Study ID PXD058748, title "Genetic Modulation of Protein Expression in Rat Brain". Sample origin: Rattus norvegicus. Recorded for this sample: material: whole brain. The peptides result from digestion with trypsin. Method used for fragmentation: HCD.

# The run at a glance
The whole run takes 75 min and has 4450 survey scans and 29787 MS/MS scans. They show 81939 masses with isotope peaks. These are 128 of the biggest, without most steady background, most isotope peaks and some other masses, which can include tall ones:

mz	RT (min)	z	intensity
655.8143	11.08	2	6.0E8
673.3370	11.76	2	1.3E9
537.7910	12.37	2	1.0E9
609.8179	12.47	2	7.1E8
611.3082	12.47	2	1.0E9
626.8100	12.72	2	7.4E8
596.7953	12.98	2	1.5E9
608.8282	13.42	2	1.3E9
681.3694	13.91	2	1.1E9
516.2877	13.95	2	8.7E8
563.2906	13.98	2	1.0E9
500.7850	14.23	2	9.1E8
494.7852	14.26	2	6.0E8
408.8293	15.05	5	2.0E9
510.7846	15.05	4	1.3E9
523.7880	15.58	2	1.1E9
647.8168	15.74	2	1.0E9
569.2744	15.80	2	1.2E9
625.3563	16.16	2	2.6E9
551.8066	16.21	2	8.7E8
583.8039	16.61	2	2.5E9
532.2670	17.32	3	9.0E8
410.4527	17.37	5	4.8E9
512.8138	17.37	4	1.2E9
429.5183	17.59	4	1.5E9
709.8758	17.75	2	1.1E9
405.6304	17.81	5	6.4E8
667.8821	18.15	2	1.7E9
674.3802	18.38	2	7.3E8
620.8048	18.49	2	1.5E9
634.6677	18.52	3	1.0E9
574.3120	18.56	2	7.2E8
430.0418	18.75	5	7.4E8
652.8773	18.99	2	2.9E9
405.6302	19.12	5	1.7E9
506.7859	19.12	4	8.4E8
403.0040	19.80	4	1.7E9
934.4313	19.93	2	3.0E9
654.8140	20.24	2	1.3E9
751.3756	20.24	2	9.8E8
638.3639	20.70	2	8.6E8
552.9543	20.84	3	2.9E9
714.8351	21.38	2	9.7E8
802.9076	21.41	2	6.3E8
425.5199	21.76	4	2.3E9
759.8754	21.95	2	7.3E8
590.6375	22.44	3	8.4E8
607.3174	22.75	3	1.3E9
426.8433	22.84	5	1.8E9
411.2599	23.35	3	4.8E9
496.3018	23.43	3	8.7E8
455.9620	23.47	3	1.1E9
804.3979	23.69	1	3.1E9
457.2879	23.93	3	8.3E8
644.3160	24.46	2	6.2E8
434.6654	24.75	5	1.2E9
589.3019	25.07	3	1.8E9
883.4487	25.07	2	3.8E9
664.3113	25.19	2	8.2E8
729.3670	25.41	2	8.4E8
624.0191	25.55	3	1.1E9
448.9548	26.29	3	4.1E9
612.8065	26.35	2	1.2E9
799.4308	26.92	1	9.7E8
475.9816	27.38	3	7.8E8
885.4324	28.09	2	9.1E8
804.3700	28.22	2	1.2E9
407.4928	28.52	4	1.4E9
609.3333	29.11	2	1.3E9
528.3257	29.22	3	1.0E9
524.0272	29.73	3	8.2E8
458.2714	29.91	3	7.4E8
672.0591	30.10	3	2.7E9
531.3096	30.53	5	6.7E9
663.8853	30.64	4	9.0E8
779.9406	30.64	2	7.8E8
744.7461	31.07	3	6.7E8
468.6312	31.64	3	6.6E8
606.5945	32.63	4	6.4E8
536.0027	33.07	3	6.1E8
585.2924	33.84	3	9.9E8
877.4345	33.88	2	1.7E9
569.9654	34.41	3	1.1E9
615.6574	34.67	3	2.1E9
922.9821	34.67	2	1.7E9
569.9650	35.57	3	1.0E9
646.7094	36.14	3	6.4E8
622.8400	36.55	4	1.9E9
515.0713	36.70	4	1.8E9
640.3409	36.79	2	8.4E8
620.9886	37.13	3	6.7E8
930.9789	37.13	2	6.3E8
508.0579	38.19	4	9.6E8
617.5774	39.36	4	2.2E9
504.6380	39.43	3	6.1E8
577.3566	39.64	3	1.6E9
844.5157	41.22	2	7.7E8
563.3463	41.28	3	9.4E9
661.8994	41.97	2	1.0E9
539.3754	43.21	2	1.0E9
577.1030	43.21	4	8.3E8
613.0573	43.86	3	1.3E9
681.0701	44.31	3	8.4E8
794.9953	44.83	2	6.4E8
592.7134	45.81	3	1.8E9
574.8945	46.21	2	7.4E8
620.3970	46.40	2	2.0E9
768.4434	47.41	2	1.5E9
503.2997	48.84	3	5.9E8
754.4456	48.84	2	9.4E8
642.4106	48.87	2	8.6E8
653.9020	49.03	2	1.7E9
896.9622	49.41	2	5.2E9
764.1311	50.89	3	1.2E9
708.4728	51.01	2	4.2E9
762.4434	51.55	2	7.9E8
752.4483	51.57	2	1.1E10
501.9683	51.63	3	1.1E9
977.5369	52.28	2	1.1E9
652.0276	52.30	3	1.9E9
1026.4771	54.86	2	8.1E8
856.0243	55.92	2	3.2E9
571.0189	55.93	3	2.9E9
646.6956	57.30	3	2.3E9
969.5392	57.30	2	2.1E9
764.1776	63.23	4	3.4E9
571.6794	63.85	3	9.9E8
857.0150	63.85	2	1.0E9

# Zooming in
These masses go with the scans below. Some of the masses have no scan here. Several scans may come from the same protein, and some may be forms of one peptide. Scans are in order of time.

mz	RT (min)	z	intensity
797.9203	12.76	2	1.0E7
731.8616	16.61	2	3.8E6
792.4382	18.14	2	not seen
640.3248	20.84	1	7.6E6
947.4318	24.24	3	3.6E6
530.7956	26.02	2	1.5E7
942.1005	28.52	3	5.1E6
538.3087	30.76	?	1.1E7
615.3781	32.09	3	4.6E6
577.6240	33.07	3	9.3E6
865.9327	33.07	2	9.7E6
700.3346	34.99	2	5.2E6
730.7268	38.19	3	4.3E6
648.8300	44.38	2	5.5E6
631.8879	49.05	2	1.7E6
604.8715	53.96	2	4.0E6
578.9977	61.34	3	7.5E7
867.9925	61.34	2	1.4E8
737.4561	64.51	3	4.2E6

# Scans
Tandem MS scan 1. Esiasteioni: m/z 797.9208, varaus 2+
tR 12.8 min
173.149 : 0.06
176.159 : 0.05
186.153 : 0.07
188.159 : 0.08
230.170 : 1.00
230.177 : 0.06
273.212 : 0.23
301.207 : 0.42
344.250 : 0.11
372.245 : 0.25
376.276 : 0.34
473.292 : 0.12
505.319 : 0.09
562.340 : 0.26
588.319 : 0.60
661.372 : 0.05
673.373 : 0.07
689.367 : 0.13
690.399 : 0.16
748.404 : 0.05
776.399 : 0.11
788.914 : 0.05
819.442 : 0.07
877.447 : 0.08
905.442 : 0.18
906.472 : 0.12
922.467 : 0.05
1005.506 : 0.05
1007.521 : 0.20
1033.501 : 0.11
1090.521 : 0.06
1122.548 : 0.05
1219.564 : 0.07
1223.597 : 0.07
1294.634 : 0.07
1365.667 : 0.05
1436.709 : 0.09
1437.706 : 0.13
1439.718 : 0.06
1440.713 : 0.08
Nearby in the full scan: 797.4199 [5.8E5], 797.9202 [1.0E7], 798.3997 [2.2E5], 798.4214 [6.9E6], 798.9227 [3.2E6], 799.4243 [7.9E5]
Marked peaks:
- y1, 376.276
- y2, 505.319
- y3, 562.340
- y4, 690.399
- y5, 819.442
- y6, 906.472
- y7, 1007.521
- y8, 1122.548
- y9, 1223.597
- y10, 1294.634
- b1, 301.207
- b2, 372.245
- b3, 473.292
- b4, 588.319
- b5, 689.367
- b6, 776.399
- b7, 905.442
- b8, 1033.501
- b9, 1090.521
- b10, 1219.564
- y4-NH3, 673.373
- a1, 273.212
- a2, 344.250
- a5, 661.372
- a6, 748.404
- a7, 877.447
- a8, 1005.506
- precursor-H2O++, 788.914
- cleaved tag, 230.170
Assignment: (+229.16)-AATDTSEQGEK(+229.16) [high, 99%]
From: EH domain binding protein 1 (Ehbp1, F1LVX2)

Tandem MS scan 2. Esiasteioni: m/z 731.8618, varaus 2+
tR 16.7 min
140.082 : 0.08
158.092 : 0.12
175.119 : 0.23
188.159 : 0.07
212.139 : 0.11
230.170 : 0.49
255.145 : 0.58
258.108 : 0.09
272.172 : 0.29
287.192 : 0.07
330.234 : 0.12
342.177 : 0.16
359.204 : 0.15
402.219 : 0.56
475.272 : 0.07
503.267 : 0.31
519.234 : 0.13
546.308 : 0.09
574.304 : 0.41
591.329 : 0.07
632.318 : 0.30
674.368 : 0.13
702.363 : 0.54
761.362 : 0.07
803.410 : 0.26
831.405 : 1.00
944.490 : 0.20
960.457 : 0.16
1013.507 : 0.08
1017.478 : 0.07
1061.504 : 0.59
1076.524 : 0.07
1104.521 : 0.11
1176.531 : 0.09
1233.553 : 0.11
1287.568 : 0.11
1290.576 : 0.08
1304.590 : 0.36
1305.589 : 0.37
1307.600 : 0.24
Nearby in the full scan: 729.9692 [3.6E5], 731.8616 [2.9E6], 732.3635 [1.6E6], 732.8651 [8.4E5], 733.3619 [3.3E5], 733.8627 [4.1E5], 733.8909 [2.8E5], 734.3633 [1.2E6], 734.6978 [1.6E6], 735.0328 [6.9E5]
Marked peaks:
- y1, 175.119
- y2, 272.172
- y3, 359.204
- y4, 519.234
- y5, 632.318
- y6, 761.362
- y8, 960.457
- y9, 1061.504
- y10, 1176.531
- b1, 287.192
- b2, 402.219
- b3, 503.267
- b4, 574.304
- b5, 702.363
- b6, 831.405
- b7, 944.490
- b8, 1104.521
- y1-NH3, 158.092
- y2-NH3, 255.145
- y3-NH3, 342.177
- a3, 475.272
- a4, 546.308
- a5, 674.368
- a6, 803.410
- a8, 1076.524
- int QE, 258.108
- cleaved tag, 230.170
Assignment: (+229.16)-GDTAQEIC(+57.02)SPR [high, 99%]
From: Nuclear pore complex protein Nup98-Nup96 (Nup98, P49793)

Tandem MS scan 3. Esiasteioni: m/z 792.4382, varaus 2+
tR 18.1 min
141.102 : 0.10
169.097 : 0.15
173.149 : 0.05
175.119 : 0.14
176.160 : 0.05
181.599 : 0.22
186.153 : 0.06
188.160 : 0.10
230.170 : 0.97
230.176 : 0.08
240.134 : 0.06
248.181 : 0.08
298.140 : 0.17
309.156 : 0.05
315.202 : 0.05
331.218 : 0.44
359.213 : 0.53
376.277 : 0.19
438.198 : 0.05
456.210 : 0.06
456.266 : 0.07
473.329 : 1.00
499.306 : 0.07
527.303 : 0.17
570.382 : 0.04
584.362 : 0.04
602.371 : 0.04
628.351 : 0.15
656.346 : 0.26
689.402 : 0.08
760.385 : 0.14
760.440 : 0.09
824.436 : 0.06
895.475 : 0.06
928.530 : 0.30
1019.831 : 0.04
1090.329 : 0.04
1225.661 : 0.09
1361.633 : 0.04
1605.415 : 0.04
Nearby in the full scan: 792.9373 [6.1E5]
Marked peaks:
- y1, 376.277
- y2, 473.329
- y3, 602.371
- y4, 689.402
- y5, 760.440
- y7, 928.530
- y10, 1225.661
- b1, 359.213
- b2, 456.266
- b3, 527.303
- b4, 656.346
- b6, 824.436
- b7, 895.475
- y3-H2O, 584.362
- a1, 331.218
- a3, 499.306
- a4, 628.351
- int PA-CO, 141.102
- int PA, 169.097
- int PAA, 240.134
- int PAE, 298.140
- int PAASE, 456.210
- cleaved tag, 230.170
Assignment: (+229.16)-EPAEPAASEPK(+229.16) [high, 99%]
From: PDZ and LIM domain protein 4 (Pdlim4, P36202)

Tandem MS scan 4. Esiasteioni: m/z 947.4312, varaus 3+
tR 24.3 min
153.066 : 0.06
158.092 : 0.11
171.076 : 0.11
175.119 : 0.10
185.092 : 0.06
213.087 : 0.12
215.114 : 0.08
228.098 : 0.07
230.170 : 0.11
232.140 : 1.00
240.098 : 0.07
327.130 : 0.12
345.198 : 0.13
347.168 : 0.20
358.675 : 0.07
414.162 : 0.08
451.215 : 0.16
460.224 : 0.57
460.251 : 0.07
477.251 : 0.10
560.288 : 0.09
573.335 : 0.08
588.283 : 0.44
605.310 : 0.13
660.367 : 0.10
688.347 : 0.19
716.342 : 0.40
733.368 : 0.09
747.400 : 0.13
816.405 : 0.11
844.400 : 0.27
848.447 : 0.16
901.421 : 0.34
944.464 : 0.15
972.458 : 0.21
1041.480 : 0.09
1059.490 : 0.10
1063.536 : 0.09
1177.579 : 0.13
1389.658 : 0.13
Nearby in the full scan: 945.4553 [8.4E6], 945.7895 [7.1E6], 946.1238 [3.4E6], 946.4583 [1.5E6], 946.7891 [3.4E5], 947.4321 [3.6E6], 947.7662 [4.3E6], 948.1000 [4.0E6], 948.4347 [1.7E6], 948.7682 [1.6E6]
Marked peaks:
- y1, 175.119
- y2, 232.140
- y3, 347.168
- y4, 460.251
- y5, 573.335
- y6, 660.367
- y7, 747.400
- y8, 848.447
- y10, 1063.536
- y11, 1177.579
- y13, 1389.658
- b1, 345.198
- b2, 460.224
- b3, 588.283
- b4, 716.342
- b5, 844.400
- b6, 901.421
- b7, 972.458
- b8, 1059.490
- y1-NH3, 158.092
- y2-NH3, 215.114
- b8-H2O, 1041.480
- a3, 560.288
- a4, 688.347
- a5, 816.405
- a7, 944.464
- int SP, 185.092
- int PD, 213.087
- int PDN, 327.130
- int SPDN, 414.162
- cleaved tag, 230.170
Assignment: (+229.16)-DDQQQGASM(+15.99)GTSPDNSQTSSLIDGR [high, 99%]
From: Long-chain-fatty-acid--CoA ligase ACSBG1 (Acsbg1, Q924N5)

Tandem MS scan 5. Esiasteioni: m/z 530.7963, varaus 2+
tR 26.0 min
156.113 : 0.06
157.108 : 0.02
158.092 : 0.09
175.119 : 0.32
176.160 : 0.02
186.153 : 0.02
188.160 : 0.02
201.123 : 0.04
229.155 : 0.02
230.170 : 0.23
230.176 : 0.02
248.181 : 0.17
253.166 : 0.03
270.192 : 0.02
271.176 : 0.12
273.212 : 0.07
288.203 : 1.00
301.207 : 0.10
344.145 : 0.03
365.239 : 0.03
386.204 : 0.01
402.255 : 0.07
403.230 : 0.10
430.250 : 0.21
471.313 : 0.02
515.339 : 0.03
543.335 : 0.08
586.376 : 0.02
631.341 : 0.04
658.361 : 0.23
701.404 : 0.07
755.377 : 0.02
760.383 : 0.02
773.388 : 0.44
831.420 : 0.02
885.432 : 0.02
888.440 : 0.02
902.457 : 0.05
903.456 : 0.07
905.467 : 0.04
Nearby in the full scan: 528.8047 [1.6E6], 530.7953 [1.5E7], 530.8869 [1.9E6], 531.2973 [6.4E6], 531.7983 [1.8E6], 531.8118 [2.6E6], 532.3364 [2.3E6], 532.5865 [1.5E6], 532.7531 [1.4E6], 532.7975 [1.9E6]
Marked peaks:
- y1, 175.119
- y2, 288.203
- y3, 403.230
- y5, 631.341
- y6, 760.383
- b1, 301.207
- b2, 430.250
- b3, 543.335
- b4, 658.361
- b5, 773.388
- y1-H2O, 157.108
- y1-NH3, 158.092
- y2-H2O, 270.192
- y2-NH3, 271.176
- y3-NH3, 386.204
- b5-H2O, 755.377
- a1, 273.212
- a2, 402.255
- a3, 515.339
- int LDD, 344.145
- cleaved tag, 230.170
Assignment: (+229.16)-AELDDLR [high, 99%]
From: MTCL family member 3 (Mtcl3, A0ABK0L8H3)

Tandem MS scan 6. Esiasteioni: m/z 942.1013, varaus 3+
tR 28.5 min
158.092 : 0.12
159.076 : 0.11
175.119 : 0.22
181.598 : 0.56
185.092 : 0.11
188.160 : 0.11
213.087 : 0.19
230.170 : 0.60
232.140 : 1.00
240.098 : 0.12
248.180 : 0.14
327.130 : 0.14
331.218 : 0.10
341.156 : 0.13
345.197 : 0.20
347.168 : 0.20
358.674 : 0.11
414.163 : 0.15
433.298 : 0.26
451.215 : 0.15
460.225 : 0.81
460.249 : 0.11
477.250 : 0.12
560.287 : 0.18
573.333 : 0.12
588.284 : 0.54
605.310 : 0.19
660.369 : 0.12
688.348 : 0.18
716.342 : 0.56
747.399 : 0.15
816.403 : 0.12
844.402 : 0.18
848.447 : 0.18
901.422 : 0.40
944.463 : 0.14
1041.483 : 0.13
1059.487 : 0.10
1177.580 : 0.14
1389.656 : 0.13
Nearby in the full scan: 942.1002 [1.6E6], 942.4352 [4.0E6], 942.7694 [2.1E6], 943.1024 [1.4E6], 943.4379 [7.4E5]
Compared with scan 4, this peptide measures about 15.99 Da lighter. Recurring here: scan 4's y3, y4, y5, y6, y7, y8, y11 and y13.
Marked peaks:
- y1, 175.119
- y2, 232.140
- y3, 347.168
- y4, 460.249
- y5, 573.333
- y6, 660.369
- y7, 747.399
- y8, 848.447
- y11, 1177.580
- y13, 1389.656
- b1, 345.197
- b2, 460.225
- b3, 588.284
- b4, 716.342
- b5, 844.402
- b6, 901.422
- b8, 1059.487
- y1-NH3, 158.092
- b8-H2O, 1041.483
- a3, 560.287
- a4, 688.348
- a5, 816.403
- int AS, 159.076
- int SP, 185.092
- int PD, 213.087
- int PDN, 327.130
- int SPDN, 414.163
- cleaved tag, 230.170
Assignment: (+229.16)-DDQQQGASMGTSPDNSQTSSLIDGR [high, 99%]
From: Long-chain-fatty-acid--CoA ligase ACSBG1 (Acsbg1, Q924N5)

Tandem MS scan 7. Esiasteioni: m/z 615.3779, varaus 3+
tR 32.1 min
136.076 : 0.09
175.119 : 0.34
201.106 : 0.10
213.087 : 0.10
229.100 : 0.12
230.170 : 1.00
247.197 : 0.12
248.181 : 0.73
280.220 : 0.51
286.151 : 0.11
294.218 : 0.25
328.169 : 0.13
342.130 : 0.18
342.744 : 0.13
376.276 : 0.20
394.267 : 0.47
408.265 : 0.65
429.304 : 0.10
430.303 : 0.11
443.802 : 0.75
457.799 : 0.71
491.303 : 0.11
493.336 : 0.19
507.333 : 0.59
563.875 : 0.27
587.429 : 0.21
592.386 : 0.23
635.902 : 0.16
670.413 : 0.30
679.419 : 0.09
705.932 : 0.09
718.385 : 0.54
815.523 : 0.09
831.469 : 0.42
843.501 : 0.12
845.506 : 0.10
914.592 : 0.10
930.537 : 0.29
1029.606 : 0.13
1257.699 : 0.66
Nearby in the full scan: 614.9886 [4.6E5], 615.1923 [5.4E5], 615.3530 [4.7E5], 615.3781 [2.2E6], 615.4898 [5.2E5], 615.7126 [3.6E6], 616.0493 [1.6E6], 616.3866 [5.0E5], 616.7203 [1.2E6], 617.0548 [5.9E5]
Marked peaks:
- y1, 175.119
- y7, 718.385
- y8, 831.469
- y9, 930.537
- y10, 1029.606
- y12, 1257.699
- b1, 587.429
- b1++, 294.218
- b2++, 342.744
- b3, 815.523
- b3++, 408.265
- b4, 914.592
- b4++, 457.799
- b5++, 507.333
- b6++, 563.875
- b7++, 592.386
- b8++, 635.902
- b9++, 679.419
- y2-NH3, 286.151
- b9-H2O++, 670.413
- b10-H2O++, 705.932
- int PM-CO, 201.106
- int PM, 229.100
- int PMV, 328.169
- cleaved tag, 230.170
Assignment: (+229.16)-K(+229.16)PMVVLGSSALQR [high, 99%]
From: NADH-ubiquinone oxidoreductase 75 kDa subunit, mitochondrial (Ndufs1, Q66HF1)

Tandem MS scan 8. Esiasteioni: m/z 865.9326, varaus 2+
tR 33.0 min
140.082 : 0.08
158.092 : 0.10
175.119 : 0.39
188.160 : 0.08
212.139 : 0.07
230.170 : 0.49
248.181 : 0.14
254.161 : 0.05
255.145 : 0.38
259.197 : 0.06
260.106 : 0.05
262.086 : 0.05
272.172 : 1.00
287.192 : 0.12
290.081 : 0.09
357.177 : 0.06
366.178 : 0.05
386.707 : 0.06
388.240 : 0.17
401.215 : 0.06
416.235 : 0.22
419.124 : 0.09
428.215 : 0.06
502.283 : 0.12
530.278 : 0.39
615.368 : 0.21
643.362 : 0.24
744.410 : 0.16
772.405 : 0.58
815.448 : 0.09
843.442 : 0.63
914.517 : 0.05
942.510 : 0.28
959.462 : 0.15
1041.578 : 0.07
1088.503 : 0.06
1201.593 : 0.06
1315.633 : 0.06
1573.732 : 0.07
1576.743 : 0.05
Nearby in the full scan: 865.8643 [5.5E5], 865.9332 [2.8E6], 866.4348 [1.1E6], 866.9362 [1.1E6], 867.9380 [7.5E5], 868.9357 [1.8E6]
Marked peaks:
- y1, 175.119
- y2, 272.172
- y3, 401.215
- y8, 959.462
- y9, 1088.503
- y11, 1315.633
- b1, 287.192
- b2, 416.235
- b3, 530.278
- b4, 643.362
- b5, 772.405
- b6, 843.442
- b7, 942.510
- b8, 1041.578
- y1-NH3, 158.092
- y2-H2O, 254.161
- y2-NH3, 255.145
- a1, 259.197
- a2, 388.240
- a3, 502.283
- a4, 615.368
- a5, 744.410
- a6, 815.448
- a7, 914.517
- int VC(+57.02), 260.106
- int C(+57.02)E-CO, 262.086
- int C(+57.02)E, 290.081
- int ENL, 357.177
- int C(+57.02)EE, 419.124
- int NLEA, 428.215
- cleaved tag, 230.170
Assignment: (+229.16)-GENLEAVVC(+57.02)EEPR [high, 99%]
From: CD99 antigen-like protein 2 (Cd99l2, Q8R1R5)

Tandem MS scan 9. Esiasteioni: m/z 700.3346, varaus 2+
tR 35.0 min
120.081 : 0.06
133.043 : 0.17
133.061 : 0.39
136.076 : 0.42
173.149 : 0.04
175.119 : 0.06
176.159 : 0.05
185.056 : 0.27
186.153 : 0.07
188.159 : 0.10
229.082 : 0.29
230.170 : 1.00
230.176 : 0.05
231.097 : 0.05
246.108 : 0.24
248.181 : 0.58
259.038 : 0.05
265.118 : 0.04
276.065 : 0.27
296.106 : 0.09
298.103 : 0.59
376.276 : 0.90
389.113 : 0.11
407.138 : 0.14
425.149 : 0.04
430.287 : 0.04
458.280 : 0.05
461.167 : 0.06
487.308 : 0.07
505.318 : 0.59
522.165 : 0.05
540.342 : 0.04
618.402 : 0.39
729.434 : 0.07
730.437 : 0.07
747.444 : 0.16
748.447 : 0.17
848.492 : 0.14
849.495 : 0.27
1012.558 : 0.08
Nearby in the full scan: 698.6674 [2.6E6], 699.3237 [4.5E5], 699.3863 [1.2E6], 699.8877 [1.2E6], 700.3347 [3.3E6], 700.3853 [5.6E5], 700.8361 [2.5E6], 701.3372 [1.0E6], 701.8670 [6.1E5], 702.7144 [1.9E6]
Marked peaks:
- y1, 376.276
- y2, 505.318
- y3, 618.402
- y4, 747.444
- y5, 848.492
- b2, 229.082
- b3, 389.113
- y2-H2O, 487.308
- y4-H2O, 729.434
- int C(+57.02)YT-H2O, 407.138
- int C(+57.02)YT, 425.149
- imm C(cam), 133.043
- imm Y, 136.076
- cleaved tag, 230.170
Assignment: (+42.01)-ADC(+57.02)YTELEK(+229.16) [high, 99%]
From: Protein S100-A16 (S100a16, A6J6N9)

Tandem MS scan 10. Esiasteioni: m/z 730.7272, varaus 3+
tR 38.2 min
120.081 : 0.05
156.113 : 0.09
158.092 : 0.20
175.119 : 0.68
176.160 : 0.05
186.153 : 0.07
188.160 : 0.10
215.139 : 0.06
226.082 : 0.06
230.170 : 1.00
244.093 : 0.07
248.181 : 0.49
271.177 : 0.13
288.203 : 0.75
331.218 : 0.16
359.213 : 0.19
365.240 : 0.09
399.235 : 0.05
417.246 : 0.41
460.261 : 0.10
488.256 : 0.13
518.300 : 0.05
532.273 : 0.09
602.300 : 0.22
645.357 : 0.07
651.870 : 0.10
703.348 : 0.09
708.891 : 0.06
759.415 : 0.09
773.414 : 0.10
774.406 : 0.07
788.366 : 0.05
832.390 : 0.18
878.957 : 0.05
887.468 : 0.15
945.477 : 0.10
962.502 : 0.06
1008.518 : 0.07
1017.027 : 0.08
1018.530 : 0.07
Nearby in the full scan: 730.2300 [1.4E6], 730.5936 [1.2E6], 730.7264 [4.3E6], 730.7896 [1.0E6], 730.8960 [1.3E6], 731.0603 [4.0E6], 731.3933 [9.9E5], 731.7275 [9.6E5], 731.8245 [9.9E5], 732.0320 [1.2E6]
Marked peaks:
- y1, 175.119
- y2, 288.203
- y3, 417.246
- y4, 532.273
- y5, 645.357
- y6, 774.406
- b1, 359.213
- b2, 488.256
- b3, 602.300
- b5, 832.390
- b6, 945.477
- b7++, 651.870
- b8++, 708.891
- b9++, 773.414
- b11++, 887.468
- y1-NH3, 158.092
- y2-NH3, 271.177
- y3-H2O, 399.235
- b11-NH3++, 878.957
- a1, 331.218
- a2, 460.261
- int TL, 215.139
- int EN-H2O, 226.082
- int EN, 244.093
- cleaved tag, 230.170
Assignment: (+229.16)-EENETLK(+229.16)NEIDELR [high, 98%]
From: MTCL family member 3 (Mtcl3, A0ABK0L8H3)

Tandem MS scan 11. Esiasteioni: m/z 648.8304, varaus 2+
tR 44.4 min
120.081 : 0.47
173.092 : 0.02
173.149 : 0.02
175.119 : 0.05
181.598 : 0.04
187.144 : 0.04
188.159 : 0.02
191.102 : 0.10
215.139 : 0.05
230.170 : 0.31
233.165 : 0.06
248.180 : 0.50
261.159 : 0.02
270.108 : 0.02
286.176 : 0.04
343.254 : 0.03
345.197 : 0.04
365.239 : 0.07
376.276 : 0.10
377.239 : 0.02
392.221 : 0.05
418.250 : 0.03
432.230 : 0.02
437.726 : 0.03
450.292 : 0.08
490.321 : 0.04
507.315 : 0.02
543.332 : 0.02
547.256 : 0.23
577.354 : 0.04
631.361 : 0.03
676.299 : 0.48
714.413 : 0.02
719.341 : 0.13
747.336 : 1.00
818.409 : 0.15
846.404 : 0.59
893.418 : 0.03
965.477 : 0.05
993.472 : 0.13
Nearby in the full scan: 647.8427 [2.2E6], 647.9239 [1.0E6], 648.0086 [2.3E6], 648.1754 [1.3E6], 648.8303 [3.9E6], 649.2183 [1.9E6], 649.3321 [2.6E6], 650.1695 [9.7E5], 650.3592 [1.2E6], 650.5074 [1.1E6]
Marked peaks:
- y2, 191.102
- b1, 345.197
- b2, 432.230
- b3, 547.256
- b4, 676.299
- b5, 747.336
- b6, 846.404
- b7, 993.472
- y2-H2O, 173.092
- y3-H2O, 286.176
- a5, 719.341
- a6, 818.409
- a7, 965.477
- int LT-CO, 187.144
- int LT, 215.139
- int FL-CO, 233.165
- int FL, 261.159
- imm F, 120.081
- cleaved tag, 230.170
Assignment: (+229.16)-DSDEAVFLTA [high, 99%]
From: Myotubularin related protein 7 (Mtmr7, A0A8I6GGY0)

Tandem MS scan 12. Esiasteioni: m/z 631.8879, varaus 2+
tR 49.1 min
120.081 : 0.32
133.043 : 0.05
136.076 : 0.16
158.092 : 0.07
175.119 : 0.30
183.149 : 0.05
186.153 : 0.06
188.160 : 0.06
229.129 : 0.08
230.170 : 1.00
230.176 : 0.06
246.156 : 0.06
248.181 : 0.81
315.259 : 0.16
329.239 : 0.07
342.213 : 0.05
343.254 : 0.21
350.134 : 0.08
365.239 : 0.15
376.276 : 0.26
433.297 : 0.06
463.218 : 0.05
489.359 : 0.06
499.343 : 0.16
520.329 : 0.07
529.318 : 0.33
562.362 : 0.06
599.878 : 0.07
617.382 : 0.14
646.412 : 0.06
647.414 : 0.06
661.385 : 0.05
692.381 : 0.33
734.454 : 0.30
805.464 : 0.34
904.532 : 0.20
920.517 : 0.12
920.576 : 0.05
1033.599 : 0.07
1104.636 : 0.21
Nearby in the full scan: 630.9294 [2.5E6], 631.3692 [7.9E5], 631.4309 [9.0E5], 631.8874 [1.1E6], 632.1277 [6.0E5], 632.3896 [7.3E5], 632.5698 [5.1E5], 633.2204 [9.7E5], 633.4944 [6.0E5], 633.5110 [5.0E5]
Marked peaks:
- y1, 175.119
- y2, 246.156
- y6, 734.454
- y8, 920.517
- b1, 343.254
- b3, 529.318
- b4, 692.381
- b5, 805.464
- b6, 904.532
- y1-NH3, 158.092
- y2-NH3, 229.129
- y3-NH3, 342.213
- a1, 315.259
- int ADY, 350.134
- int ADYL, 463.218
- imm Y, 136.076
- cleaved tag, 230.170
Assignment: (+229.16)-LADYLVLAR [high, 99%]
From: Long-chain-fatty-acid--CoA ligase ACSBG1 (Acsbg1, Q924N5)
Probable second peptide in the scan: (+229.16)-VLGFC(+57.02)QLNLPSGK(+229.16) [z=3] - y1 376.276, y2 433.297, b3 499.343, y3 520.329, y4 617.382, b4 646.412

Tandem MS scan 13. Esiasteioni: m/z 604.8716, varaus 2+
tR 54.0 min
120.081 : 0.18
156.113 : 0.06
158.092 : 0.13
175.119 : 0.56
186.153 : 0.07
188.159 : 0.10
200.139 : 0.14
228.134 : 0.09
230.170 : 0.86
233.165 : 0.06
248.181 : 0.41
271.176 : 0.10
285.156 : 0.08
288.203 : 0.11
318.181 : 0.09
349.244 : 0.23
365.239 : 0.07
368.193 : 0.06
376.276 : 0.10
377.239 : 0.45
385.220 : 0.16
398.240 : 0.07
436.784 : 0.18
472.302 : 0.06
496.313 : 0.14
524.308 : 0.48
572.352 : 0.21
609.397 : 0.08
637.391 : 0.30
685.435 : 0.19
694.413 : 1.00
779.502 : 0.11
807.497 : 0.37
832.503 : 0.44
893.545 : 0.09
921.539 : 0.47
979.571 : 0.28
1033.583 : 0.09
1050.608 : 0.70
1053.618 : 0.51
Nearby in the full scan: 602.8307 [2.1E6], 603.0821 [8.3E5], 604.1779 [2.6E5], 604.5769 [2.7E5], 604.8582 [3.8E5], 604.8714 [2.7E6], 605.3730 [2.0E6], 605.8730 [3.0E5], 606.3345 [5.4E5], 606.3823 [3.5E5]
Marked peaks:
- y1, 175.119
- y2, 288.203
- y5, 572.352
- y6, 685.435
- y7, 832.503
- b1, 377.239
- b2, 524.308
- b3, 637.391
- b4, 694.413
- b5, 807.497
- b6, 921.539
- y1-NH3, 158.092
- y2-NH3, 271.176
- y3-NH3, 385.220
- a1, 349.244
- a2, 496.313
- a3, 609.397
- a5, 779.502
- a6, 893.545
- int LN-CO, 200.139
- int LN, 228.134
- int GLN, 285.156
- int FLG, 318.181
- int LGLN, 398.240
- imm F, 120.081
- cleaved tag, 230.170
Assignment: (+229.16)-FFLGLNIR [high, 99%]
From: Long-chain-fatty-acid--CoA ligase ACSBG1 (Acsbg1, Q924N5)

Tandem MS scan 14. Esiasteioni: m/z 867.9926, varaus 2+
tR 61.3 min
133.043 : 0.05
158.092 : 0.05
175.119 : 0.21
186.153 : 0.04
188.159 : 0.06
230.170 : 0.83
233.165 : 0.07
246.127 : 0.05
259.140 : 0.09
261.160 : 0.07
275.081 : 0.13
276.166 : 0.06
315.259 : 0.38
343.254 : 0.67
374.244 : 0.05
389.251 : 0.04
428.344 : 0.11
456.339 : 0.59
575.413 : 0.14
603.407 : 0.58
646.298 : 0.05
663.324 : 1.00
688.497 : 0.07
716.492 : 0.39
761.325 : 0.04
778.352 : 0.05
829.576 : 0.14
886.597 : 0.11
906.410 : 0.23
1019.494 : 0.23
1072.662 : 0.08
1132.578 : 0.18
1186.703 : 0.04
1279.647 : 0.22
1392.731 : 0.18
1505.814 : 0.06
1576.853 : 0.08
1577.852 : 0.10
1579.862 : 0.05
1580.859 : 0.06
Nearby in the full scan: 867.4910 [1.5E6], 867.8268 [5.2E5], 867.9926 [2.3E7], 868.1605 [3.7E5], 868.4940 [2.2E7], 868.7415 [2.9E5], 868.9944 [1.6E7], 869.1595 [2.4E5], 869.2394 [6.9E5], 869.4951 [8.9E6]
Marked peaks:
- y1, 175.119
- y2, 276.166
- y3, 389.251
- y6, 663.324
- y7, 778.352
- y9, 906.410
- y10, 1019.494
- y11, 1132.578
- y12, 1279.647
- y13, 1392.731
- b1, 343.254
- b2, 456.339
- b3, 603.407
- b4, 716.492
- b5, 829.576
- b6, 886.597
- b8, 1072.662
- b10, 1186.703
- y1-NH3, 158.092
- y2-NH3, 259.140
- y6-NH3, 646.298
- y7-NH3, 761.325
- a1, 315.259
- a2, 428.344
- a3, 575.413
- a4, 688.497
- int LF-CO, 233.165
- int LF, 261.160
- int GGC(+57.02), 275.081
- int LFL, 374.244
- imm C(cam), 133.043
- cleaved tag, 230.170
Assignment: (+229.16)-LLFLLGADGGC(+57.02)ITR [high, 99%]
From: NADH-ubiquinone oxidoreductase 75 kDa subunit, mitochondrial (Ndufs1, Q66HF1)

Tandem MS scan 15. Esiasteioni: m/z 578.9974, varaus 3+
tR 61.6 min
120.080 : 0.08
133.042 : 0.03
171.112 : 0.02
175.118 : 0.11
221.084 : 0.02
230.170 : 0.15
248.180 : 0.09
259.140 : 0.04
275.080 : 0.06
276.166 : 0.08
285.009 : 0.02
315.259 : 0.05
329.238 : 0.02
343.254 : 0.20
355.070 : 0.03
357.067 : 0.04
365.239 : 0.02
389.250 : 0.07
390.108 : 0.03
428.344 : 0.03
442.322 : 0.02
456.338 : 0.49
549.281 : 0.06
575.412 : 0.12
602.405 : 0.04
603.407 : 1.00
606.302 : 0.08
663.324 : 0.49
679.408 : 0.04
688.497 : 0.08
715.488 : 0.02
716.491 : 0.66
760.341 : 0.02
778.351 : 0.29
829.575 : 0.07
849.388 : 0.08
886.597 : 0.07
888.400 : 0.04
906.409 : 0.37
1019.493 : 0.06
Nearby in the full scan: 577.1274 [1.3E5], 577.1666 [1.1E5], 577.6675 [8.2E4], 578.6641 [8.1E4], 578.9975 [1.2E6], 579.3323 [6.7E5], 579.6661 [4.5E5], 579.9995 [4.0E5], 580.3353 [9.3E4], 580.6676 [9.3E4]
Same neutral mass as scan 14, at another charge and at about the same time. Shared peaks include scan 14's b6, y1, y2, y3, y6, y7, y9 and y10.
Marked peaks:
- y1, 175.118
- y2, 276.166
- y3, 389.250
- y4, 549.281
- y5, 606.302
- y6, 663.324
- y7, 778.351
- y8, 849.388
- y9, 906.409
- y10, 1019.493
- b1, 343.254
- b2, 456.338
- b3, 603.407
- b4, 716.491
- b5, 829.575
- b6, 886.597
- y2-NH3, 259.140
- y7-H2O, 760.341
- y9-H2O, 888.400
- a1, 315.259
- a2, 428.344
- a3, 575.412
- a4, 688.497
- int LG, 171.112
- int GGC(+57.02), 275.080
- int DGGC(+57.02), 390.108
- imm F, 120.080
- imm C(cam), 133.042
- cleaved tag, 230.170
Assignment: (+229.16)-LLFLLGADGGC(+57.02)ITR [high, 99%]
From: NADH-ubiquinone oxidoreductase 75 kDa subunit, mitochondrial (Ndufs1, Q66HF1)

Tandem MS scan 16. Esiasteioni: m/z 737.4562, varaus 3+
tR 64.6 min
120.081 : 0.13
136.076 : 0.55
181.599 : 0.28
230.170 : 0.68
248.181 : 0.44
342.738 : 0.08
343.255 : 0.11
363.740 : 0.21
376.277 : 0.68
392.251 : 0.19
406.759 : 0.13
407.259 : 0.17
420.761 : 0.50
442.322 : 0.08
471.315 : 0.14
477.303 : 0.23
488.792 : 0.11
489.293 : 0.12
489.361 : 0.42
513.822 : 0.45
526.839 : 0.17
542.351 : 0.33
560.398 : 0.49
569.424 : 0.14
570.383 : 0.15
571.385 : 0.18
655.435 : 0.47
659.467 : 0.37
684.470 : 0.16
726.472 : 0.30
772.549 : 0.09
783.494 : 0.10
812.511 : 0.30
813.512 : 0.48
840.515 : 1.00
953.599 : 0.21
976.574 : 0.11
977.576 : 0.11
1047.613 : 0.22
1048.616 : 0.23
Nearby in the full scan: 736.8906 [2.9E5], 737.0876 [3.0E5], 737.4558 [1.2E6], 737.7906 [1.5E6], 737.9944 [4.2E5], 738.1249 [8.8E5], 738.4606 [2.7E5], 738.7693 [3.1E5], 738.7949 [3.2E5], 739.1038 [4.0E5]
Marked peaks:
- y1, 376.277
- y2, 489.361
- y3, 560.398
- y4, 659.467
- y5, 772.549
- b3, 471.315
- b4, 542.351
- b5, 655.435
- b6, 726.472
- b7, 783.494
- b8, 840.515
- b9, 953.599
- y8-NH3++, 513.822
- cleaved tag, 230.170
Assignment: (+229.16)-AVAAIAGGLVDAEALVALK(+229.16) [high, 99%]
From: NADH-ubiquinone oxidoreductase 75 kDa subunit, mitochondrial (Ndufs1, Q66HF1)

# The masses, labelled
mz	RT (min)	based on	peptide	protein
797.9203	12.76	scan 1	(+229.16)-AATDTSEQGEK(+229.16)	Ehbp1
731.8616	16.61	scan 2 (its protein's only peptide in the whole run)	(+229.16)-GDTAQEIC(+57.02)SPR	Nup98 (rests on one peptide)
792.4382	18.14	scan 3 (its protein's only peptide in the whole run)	(+229.16)-EPAEPAASEPK(+229.16)	Pdlim4 (rests on one peptide)
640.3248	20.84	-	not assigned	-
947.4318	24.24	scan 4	(+229.16)-DDQQQGASM(+15.99)GTSPDNSQTSSLIDGR	Acsbg1
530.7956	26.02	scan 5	(+229.16)-AELDDLR	Mtcl3
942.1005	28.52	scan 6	(+229.16)-DDQQQGASMGTSPDNSQTSSLIDGR	Acsbg1
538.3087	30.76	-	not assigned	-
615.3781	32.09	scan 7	(+229.16)-K(+229.16)PMVVLGSSALQR	Ndufs1
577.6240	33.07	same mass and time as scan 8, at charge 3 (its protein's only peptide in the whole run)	(+229.16)-GENLEAVVC(+57.02)EEPR	Cd99l2 (rests on one peptide)
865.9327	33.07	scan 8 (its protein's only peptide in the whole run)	(+229.16)-GENLEAVVC(+57.02)EEPR	Cd99l2 (rests on one peptide)
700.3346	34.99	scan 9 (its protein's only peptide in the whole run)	(+42.01)-ADC(+57.02)YTELEK(+229.16)	S100a16 (rests on one peptide)
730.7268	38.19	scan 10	(+229.16)-EENETLK(+229.16)NEIDELR	Mtcl3
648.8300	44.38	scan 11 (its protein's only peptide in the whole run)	(+229.16)-DSDEAVFLTA	Mtmr7 (rests on one peptide)
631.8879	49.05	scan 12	(+229.16)-LADYLVLAR	Acsbg1
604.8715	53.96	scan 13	(+229.16)-FFLGLNIR	Acsbg1
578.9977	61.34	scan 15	(+229.16)-LLFLLGADGGC(+57.02)ITR	Ndufs1
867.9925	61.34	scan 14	(+229.16)-LLFLLGADGGC(+57.02)ITR	Ndufs1
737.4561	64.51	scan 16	(+229.16)-AVAAIAGGLVDAEALVALK(+229.16)	Ndufs1

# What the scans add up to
- Scans 4, 6, 12 and 13: 3 peptides of Long-chain-fatty-acid--CoA ligase ACSBG1 (Acsbg1, Q924N5). These scans cover residues 23-47, 424-432 and 459-466 of its 721 residues.
- Scans 5 and 10: 2 peptides of MTCL family member 3 (Mtcl3, A0ABK0L8H3). These scans cover residues 358-371 and 614-620 of its 974 residues.
- Scans 7, 14, 15 and 16: 3 peptides of NADH-ubiquinone oxidoreductase 75 kDa subunit, mitochondrial (Ndufs1, Q66HF1). These scans cover residues 337-355, 471-483 and 544-557 of its 727 residues.